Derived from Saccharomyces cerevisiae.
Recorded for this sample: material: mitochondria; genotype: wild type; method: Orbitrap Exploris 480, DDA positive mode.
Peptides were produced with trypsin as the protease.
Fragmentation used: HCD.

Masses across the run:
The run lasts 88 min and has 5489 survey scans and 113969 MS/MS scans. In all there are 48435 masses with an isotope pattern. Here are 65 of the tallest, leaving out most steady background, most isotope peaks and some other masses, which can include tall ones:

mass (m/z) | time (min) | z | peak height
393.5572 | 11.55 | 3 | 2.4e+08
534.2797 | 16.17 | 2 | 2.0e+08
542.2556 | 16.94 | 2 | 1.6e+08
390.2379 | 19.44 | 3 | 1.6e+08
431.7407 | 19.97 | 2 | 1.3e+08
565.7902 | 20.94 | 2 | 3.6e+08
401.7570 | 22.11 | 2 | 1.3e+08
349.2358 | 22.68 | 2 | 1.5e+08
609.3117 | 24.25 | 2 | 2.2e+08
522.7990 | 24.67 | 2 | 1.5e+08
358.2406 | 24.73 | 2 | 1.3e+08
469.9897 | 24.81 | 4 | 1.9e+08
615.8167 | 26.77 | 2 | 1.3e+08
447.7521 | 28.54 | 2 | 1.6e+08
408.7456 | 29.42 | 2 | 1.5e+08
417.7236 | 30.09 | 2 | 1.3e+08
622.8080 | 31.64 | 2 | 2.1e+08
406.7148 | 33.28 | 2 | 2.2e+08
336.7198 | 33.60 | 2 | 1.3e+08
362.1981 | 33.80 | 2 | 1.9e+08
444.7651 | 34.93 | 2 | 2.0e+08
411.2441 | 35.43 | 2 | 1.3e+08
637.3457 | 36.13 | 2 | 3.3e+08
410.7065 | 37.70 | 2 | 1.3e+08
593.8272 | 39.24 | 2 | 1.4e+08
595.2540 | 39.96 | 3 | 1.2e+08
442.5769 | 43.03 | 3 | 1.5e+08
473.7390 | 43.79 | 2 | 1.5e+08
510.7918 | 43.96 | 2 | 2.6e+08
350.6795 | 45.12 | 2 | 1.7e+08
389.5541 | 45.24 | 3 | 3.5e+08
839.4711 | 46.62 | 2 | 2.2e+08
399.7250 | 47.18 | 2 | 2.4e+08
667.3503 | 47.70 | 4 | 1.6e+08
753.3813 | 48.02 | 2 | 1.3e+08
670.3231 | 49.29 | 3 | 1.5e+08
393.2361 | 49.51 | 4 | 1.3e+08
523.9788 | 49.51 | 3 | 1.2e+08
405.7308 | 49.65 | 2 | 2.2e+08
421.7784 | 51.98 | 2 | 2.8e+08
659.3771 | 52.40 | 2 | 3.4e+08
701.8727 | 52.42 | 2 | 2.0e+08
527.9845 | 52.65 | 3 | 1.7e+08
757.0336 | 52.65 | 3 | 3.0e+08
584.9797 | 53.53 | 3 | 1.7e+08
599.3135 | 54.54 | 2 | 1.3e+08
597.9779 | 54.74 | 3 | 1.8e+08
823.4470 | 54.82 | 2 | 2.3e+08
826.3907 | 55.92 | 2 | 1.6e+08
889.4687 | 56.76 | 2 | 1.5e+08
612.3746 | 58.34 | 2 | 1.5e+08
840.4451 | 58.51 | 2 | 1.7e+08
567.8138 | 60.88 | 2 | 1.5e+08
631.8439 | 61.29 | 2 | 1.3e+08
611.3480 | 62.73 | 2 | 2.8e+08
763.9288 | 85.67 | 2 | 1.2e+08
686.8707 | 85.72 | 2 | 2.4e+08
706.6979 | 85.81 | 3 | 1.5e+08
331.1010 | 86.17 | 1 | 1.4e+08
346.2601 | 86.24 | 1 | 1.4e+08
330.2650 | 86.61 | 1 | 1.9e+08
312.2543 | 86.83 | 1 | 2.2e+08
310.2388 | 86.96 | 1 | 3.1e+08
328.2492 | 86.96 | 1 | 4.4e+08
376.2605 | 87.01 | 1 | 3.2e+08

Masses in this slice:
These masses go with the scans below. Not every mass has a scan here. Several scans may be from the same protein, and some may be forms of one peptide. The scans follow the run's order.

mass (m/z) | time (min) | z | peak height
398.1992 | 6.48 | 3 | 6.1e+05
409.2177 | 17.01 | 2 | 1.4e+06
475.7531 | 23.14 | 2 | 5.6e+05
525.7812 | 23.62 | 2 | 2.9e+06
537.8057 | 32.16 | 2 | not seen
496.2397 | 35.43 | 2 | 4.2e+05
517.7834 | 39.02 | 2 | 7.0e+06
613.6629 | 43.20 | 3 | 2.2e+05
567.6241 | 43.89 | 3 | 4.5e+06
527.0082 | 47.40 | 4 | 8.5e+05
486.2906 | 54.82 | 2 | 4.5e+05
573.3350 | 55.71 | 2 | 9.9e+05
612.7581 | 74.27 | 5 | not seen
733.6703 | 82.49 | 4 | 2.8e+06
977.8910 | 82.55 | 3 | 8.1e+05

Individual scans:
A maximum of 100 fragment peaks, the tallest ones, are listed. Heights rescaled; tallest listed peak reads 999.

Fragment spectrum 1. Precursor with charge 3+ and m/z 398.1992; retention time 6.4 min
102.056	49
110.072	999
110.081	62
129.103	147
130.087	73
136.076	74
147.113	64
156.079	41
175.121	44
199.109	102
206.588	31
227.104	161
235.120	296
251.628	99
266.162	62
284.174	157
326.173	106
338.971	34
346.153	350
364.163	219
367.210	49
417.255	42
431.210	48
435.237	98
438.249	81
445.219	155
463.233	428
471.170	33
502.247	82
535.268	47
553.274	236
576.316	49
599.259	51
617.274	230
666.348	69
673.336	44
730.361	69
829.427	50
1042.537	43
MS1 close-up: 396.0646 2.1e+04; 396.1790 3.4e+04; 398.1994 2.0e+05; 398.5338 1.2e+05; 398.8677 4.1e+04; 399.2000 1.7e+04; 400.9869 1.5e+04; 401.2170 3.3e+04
Matched peaks:
110.072 imm(H)
463.233 b4
346.153 b3-H2O
235.120 b2
553.274 y5-CH4SO
617.274 y5
364.163 b3
227.104 internal PE
284.174 y2
445.219 b4-H2O
129.103 y1-H2O
326.173 internal PEV
199.109 internal PE-CO
251.628 y4^2
435.237 a4
502.247 y4
438.249 y4-CH4SO
130.087 y1-NH3
730.361 y6
147.113 y1
266.162 y2-H2O
599.259 y5-H2O
829.427 y7
367.210 y3-CH4SO
576.316 b5
102.056 imm(E)
431.210 y3
673.336 b6-H2O
471.170 internal DAM[Oxidation]H
Possible identities:
1) HPEVLDAM[Oxidation]HK 99%
From: 5-aminolevulinate synthase, mitochondrial (HEM1, P09950)

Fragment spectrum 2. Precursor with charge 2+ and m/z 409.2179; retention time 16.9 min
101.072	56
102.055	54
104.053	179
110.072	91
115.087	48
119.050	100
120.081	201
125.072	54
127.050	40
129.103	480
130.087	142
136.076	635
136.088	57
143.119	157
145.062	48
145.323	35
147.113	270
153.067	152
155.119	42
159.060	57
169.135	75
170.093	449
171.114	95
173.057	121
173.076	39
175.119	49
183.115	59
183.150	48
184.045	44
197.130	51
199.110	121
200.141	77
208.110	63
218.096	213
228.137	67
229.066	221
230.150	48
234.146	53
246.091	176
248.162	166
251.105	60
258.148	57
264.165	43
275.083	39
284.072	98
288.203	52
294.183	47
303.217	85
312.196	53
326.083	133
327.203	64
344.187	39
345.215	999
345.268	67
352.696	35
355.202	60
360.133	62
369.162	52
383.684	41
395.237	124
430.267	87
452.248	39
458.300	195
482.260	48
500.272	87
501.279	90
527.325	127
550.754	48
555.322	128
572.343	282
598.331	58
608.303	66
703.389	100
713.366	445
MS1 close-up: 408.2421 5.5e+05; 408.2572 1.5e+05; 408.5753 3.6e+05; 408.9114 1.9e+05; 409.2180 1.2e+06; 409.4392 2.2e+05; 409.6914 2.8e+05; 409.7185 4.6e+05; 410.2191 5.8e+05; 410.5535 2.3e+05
Matched peaks:
345.215 y3
129.103 y1-H2O
572.343 y5
147.113 y1
229.066 b2-NH3
218.096 a2
458.300 y4
104.053 imm(M)
246.091 b2
248.162 y2
130.087 y1-NH3
555.322 y5-NH3
703.389 y6
327.203 y3-H2O
360.133 b3
312.196 internal LPT
230.150 y2-H2O
294.183 internal LPT-H2O
Possible identities:
1) NMNLPTK 99%
From: Small ribosomal subunit protein uS14m (MRP2, P10663)

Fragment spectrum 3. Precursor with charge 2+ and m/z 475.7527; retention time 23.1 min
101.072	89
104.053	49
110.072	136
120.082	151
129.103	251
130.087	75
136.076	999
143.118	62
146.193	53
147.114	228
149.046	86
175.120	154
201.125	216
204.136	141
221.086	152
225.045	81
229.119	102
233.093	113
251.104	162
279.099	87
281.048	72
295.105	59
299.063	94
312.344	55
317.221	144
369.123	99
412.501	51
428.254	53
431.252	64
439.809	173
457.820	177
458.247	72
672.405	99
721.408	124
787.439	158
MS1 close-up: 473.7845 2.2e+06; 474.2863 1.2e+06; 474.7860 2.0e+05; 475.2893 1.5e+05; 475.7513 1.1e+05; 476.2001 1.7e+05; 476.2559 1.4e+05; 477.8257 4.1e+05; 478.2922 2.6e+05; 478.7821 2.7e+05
Matched peaks:
136.076 imm(Y)
129.103 y1-H2O
147.114 y1
251.104 a2
787.439 y7
317.221 y3
204.136 y2
672.405 y6
101.072 imm(Q)
279.099 b2
130.087 y1-NH3
428.254 y4-NH3
Possible identities:
1) YDNIQIGK 99%
From: ABC1 family protein YPL109C, mitochondrial (YPL109C, Q02981)

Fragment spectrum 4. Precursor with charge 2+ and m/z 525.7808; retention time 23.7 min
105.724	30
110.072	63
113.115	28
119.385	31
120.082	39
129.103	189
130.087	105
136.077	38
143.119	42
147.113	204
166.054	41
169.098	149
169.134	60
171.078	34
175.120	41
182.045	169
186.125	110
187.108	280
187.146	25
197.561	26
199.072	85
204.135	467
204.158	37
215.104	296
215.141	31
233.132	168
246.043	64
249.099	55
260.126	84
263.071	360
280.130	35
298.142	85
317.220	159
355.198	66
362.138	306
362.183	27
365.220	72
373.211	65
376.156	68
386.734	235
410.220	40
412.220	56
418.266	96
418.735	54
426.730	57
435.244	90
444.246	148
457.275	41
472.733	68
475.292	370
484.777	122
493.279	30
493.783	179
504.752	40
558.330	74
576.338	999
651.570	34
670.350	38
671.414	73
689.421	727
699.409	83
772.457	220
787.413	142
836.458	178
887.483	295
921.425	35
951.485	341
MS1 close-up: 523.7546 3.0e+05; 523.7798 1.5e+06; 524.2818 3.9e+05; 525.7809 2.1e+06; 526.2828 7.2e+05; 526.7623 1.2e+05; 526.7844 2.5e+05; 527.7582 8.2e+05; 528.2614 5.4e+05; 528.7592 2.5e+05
Matched peaks:
576.338 y6
689.421 y7
204.135 y2
475.292 y5
263.071 internal DM[Oxidation]
951.485 y9
362.138 b3
215.104 b2
887.483 y9-CH4SO
187.108 a2
386.734 y8-CH4SO^2
772.457 y8-CH4SO
147.113 y1
129.103 y1-H2O
493.783 prec-CH4SO^2
836.458 y8
317.220 y3
186.125 y2-H2O
130.087 y1-NH3
418.266 y4
298.142 b3-CH4SO
260.126 internal TGT
558.330 y6-H2O
671.414 y7-H2O
376.156 internal DM[Oxidation]I
373.211 internal ITGT
418.735 y8^2
457.275 y5-H2O
410.220 y8-NH3^2
215.141 internal IT
187.146 internal IT-CO
Possible identities:
1) VDM[Oxidation]ITGTLGK 99%
From: 5-aminolevulinate synthase, mitochondrial (HEM1, P09950)

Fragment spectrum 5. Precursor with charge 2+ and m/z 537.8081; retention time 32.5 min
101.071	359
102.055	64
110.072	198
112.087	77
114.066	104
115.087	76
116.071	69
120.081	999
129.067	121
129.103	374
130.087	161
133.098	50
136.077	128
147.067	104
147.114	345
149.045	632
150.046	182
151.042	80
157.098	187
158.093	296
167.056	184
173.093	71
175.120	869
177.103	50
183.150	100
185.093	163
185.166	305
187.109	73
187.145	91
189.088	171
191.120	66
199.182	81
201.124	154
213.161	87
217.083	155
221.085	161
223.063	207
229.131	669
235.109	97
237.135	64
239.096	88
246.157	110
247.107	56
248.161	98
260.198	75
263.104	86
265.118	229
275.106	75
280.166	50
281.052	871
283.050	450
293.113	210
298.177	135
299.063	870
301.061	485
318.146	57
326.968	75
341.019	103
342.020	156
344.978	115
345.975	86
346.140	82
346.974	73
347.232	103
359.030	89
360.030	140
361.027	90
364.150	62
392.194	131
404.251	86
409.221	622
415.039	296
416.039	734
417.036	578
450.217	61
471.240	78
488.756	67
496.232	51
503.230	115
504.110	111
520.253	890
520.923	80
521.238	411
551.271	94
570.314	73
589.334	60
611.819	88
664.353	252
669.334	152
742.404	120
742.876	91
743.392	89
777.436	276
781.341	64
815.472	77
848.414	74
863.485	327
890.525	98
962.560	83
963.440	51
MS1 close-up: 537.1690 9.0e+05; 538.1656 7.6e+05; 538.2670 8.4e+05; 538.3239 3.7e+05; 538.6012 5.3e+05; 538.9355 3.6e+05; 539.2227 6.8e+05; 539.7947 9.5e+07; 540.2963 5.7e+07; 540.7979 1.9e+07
Matched peaks:
129.103 y1-H2O
147.114 y1
777.436 y7
664.353 y6
157.098 a2
185.093 b2
130.087 y1-NH3
298.177 b3
890.525 y8
551.271 y5
102.055 imm(E)
450.217 y4
280.166 b3-H2O
Possible identities:
1) SPLLLTSSEK 90%
From: J domain-containing protein 1 (JID1, Q12350)

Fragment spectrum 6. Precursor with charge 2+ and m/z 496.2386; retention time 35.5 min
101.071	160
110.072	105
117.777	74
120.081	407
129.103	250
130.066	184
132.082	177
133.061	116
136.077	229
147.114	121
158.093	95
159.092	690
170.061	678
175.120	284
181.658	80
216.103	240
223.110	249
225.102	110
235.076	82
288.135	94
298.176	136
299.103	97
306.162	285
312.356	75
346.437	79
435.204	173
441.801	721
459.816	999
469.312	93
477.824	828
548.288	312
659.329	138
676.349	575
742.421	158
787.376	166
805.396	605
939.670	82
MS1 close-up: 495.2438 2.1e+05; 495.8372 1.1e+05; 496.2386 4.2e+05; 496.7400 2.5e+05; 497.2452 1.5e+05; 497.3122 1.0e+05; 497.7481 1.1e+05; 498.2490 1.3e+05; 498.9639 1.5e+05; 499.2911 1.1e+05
Matched peaks:
159.092 imm(W)
805.396 y6
676.349 y5
548.288 y4
306.162 y2
175.120 y1
435.204 y3
787.376 y6-H2O
101.071 imm(Q)
659.329 y5-NH3
158.093 y1-NH3
288.135 a2
Possible identities:
1) WEQIEMR 99%
From: Mitochondrial COX1 translation regulator PET309 (PET309, P32522)

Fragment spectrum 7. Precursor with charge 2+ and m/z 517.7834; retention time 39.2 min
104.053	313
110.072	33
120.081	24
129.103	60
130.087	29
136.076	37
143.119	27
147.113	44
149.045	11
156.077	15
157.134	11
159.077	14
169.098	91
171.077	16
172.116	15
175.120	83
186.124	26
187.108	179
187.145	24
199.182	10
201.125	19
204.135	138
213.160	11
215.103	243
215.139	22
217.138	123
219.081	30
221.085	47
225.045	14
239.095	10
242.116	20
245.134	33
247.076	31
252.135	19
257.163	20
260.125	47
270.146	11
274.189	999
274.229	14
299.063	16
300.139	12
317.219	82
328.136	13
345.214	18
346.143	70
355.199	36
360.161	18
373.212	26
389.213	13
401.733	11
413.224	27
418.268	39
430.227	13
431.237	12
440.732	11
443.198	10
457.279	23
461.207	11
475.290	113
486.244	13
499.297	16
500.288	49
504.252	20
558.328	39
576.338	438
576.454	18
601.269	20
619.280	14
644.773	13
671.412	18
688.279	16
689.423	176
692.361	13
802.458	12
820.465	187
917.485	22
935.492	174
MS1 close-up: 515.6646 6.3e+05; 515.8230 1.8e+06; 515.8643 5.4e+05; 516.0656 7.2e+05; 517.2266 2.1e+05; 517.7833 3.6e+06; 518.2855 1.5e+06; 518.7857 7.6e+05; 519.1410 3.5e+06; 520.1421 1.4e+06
Compared with scan 4, this peptide measures about 15.99 Da lighter. Shared peaks include that scan's b2, y1, y2, y3, y4, y5, y6 and y7. Shifted by that mass: scan 4's b3 to 346.143, y8 to 820.465, y9 to 935.492.
Matched peaks:
576.338 y6
104.053 imm(M)
215.103 b2
820.465 y8
187.108 a2
689.423 y7
935.492 y9
204.135 y2
217.138 internal MI-CO
475.290 y5
317.219 y3
346.143 b3
129.103 y1-H2O
260.125 internal TGT
147.113 y1
558.328 y6-H2O
418.268 y4
245.134 internal MI
247.076 internal DM
219.081 internal DM-CO
130.087 y1-NH3
373.212 internal ITGT
186.124 y2-H2O
187.145 internal IT-CO
457.279 y5-H2O
917.485 y9-H2O
215.139 internal IT
242.116 internal TGT-H2O
360.161 internal DMI
671.412 y7-H2O
345.214 y7^2
159.077 internal TG
328.136 b3-H2O
802.458 y8-H2O
461.207 internal DMIT
401.733 y8-H2O^2
Possible identities:
1) VDMITGTLGK 99%
From: 5-aminolevulinate synthase, mitochondrial (HEM1, P09950)

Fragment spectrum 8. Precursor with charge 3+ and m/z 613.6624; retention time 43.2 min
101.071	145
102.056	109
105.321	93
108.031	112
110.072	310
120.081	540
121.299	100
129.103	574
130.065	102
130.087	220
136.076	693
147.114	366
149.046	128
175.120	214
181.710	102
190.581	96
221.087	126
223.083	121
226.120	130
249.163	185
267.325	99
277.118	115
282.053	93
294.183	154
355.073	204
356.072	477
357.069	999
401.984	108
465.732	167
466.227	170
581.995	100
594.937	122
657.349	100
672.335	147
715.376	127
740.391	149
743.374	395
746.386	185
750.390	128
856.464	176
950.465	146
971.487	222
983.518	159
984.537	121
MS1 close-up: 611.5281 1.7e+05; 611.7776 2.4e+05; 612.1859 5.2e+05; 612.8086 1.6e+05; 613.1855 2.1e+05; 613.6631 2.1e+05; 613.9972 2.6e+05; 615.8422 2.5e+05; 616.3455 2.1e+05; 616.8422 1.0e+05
Matched peaks:
129.103 y1-H2O
120.081 imm(F)
743.374 b7
147.114 y1
971.487 b9
130.087 y1-NH3
856.464 b8
983.518 y8
294.183 y2
672.335 b6
715.376 a7
102.056 imm(E)
Possible identities:
1) SRTPETAIDKEVFAFK 90%
From: ABC1 family protein YPL109C, mitochondrial (YPL109C, Q02981)

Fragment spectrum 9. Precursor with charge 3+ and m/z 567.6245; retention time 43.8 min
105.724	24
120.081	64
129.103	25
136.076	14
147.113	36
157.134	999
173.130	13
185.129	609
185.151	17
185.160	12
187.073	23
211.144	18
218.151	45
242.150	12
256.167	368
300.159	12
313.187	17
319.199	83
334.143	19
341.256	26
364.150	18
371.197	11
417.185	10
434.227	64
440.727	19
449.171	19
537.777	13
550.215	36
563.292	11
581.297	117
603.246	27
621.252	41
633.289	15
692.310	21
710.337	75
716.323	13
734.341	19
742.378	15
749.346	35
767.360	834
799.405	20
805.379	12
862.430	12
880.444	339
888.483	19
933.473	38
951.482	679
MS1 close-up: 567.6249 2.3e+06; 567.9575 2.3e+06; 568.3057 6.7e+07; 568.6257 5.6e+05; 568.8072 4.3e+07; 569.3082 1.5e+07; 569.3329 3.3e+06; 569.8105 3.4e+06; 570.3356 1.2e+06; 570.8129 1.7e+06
Matched peaks: none
Possible identities: no peptide assigned

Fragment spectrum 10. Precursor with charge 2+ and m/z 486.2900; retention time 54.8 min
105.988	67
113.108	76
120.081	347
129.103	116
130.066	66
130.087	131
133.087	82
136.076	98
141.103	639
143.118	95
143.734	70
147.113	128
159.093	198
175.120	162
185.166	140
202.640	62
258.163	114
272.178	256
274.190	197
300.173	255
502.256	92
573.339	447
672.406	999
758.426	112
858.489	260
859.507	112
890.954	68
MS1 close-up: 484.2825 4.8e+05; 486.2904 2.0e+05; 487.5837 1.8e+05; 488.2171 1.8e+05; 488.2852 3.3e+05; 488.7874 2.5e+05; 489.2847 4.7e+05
Matched peaks:
672.406 y6
573.339 y5
858.489 y7
272.178 a2
300.173 b2
159.093 imm(W)
274.190 y2
175.120 y1
Possible identities:
1) IWVGLEVR 98%
From: ABC1 family protein YPL109C, mitochondrial (YPL109C, Q02981)

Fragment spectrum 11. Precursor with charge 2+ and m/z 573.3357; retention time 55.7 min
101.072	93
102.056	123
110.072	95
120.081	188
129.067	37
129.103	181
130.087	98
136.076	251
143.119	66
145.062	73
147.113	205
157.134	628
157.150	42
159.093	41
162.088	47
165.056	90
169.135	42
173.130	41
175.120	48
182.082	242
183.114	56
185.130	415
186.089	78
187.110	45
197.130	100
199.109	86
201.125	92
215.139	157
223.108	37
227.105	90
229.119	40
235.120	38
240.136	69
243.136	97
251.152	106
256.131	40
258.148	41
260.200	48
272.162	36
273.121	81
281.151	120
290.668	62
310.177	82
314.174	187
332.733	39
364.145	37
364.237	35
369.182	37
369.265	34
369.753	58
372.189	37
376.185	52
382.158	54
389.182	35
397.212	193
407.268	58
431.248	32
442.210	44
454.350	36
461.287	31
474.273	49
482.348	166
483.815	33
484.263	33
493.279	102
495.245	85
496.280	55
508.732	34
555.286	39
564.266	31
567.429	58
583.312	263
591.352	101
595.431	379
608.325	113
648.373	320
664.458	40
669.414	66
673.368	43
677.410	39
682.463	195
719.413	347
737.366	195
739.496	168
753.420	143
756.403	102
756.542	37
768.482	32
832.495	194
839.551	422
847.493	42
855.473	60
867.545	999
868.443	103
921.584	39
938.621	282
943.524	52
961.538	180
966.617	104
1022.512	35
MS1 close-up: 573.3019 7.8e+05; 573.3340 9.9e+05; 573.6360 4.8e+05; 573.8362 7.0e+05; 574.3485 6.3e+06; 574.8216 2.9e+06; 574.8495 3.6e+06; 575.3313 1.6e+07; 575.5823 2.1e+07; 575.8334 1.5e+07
Matched peaks:
157.134 a2
185.130 b2
719.413 y7
648.373 y6
147.113 y1
832.495 y8
120.081 imm(F)
314.174 b3
129.103 y1-H2O
961.538 y9
102.056 imm(E)
591.352 y5
130.087 y1-NH3
407.268 y3
943.524 y9-H2O
260.200 y2
389.182 internal GPSF
Possible identities:
1) ALELAGPSFIK 99%
From: ABC1 family protein YPL109C, mitochondrial (YPL109C, Q02981)
Apparently also in the isolation window: M[Oxidation]PHLIELDGLSVSYK, charge 3, m/z 573.30; its peaks: y2 310.177, b3 382.158, y3 397.212, b4 495.245, y4 496.280, y5 583.312, b5 608.325, b6 737.366, y7 753.420, y8 868.443

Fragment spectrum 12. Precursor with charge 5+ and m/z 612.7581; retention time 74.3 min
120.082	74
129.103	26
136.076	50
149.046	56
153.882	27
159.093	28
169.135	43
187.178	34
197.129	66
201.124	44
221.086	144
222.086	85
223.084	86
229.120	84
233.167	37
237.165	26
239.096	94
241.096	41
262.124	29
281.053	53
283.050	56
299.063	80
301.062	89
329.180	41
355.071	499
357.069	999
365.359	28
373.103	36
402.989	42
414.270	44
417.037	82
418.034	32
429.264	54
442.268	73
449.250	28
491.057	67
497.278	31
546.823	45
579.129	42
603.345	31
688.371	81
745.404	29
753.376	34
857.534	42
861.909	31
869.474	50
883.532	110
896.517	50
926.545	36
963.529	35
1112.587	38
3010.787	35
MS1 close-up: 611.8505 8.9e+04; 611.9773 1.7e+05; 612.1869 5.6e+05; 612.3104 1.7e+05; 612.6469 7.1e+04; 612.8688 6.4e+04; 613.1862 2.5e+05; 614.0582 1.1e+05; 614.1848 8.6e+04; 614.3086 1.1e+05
Matched peaks:
688.371 y7
120.082 imm(F)
896.517 b8
869.474 b16^2
546.823 b10^2
201.124 y2-NH3
603.345 b11^2
497.278 b9^2
449.250 y9-NH3^2
129.103 y1-H2O
Possible identities:
1) KAFHELGIPVIPNPSHIVPVLIGNADLAK 60%
2) none of these 40%
From: 5-aminolevulinate synthase, mitochondrial (HEM1, P09950), if the peptide is right

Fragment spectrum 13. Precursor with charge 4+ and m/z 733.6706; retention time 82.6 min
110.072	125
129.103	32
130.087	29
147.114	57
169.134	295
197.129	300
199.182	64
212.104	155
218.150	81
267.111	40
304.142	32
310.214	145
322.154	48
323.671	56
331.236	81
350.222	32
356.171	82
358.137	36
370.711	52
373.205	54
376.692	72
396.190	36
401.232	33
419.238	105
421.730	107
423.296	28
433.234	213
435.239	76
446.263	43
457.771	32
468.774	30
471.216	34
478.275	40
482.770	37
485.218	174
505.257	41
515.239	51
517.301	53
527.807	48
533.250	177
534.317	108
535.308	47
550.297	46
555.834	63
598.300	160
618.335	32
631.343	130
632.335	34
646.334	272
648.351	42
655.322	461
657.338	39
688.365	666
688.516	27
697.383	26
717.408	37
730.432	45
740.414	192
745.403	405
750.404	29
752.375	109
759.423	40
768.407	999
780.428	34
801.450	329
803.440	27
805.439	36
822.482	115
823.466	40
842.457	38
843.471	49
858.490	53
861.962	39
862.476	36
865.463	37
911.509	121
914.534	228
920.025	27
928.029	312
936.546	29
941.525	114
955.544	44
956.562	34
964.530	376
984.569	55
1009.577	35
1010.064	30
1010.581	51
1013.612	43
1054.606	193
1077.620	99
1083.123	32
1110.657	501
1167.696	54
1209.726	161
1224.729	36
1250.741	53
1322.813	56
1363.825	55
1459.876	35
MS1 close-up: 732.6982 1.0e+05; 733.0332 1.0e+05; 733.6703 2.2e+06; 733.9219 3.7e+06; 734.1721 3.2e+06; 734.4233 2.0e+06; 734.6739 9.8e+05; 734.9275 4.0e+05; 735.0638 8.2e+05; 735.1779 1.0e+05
Matched peaks:
768.407 b7
688.365 y7
1110.657 y11
655.322 b6
964.530 b9
801.450 y8
928.029 y18^2
197.129 internal PV
169.134 internal PV-CO
646.334 internal PNPSHI
914.534 y9
433.234 b8^2
740.414 a7
533.250 internal PNPSH
485.218 b4
1209.726 y12
598.300 b5
212.104 internal PN
310.214 internal IPV
631.343 y6
110.072 imm(H)
911.509 b17^2
822.482 y16^2
1077.620 b10
356.171 b3
331.236 y3
218.150 y2
435.239 internal PSHI
555.834 y11^2
147.114 y1
1322.813 y13
984.569 y19^2
1167.696 y23^2
517.301 y5
322.154 internal PSH
730.432 y14^2
446.263 y4
1013.612 y10
267.111 internal HE
482.770 b9^2
865.463 b8
805.439 b15^2
396.190 internal PNPS
358.137 internal GNAD
1009.577 b19^2
1459.876 y14
401.232 y8^2
304.142 internal PSH-H2O
129.103 y1-H2O
350.222 internal HIV
457.771 y9^2
130.087 y1-NH3
750.404 b7-H2O
423.296 internal IPVI
Possible identities:
1) AFHELGIPVIPNPSHIVPVLIGNADLAK 99%
From: 5-aminolevulinate synthase, mitochondrial (HEM1, P09950)

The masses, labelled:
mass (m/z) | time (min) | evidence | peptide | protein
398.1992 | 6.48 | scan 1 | HPEVLDAM[Oxidation]HK | HEM1
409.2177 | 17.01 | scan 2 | NMNLPTK | MRP2
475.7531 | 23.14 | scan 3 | YDNIQIGK | YPL109C
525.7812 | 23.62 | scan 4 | VDM[Oxidation]ITGTLGK | HEM1
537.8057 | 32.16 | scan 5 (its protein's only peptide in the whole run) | SPLLLTSSEK | JID1 (rests on one peptide)
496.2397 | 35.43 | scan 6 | WEQIEMR | PET309
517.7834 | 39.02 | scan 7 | VDMITGTLGK | HEM1
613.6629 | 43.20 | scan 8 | SRTPETAIDKEVFAFK | YPL109C
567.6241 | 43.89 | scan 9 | unlabelled | -
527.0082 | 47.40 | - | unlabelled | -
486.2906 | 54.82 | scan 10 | IWVGLEVR | YPL109C
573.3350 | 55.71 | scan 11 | ALELAGPSFIK | YPL109C
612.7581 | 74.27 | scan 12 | KAFHELGIPVIPNPSHIVPVLIGNADLAK (uncertain) | HEM1, if the peptide is right
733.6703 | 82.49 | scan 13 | AFHELGIPVIPNPSHIVPVLIGNADLAK | HEM1
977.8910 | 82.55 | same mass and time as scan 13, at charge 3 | AFHELGIPVIPNPSHIVPVLIGNADLAK | HEM1

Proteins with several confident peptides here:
- Scans 1, 4, 7 and 13: 3 peptides of 5-aminolevulinate synthase, mitochondrial (HEM1, P09950). These scans cover residues 129-138, 328-337 and 404-431 of its 548 residues. Scan 12 may belong here too.
- Scans 3, 8, 10 and 11: 4 peptides of ABC1 family protein YPL109C, mitochondrial (YPL109C, Q02981). These scans cover residues 168-178, 259-266, 515-530 and 627-634 of its 657 residues.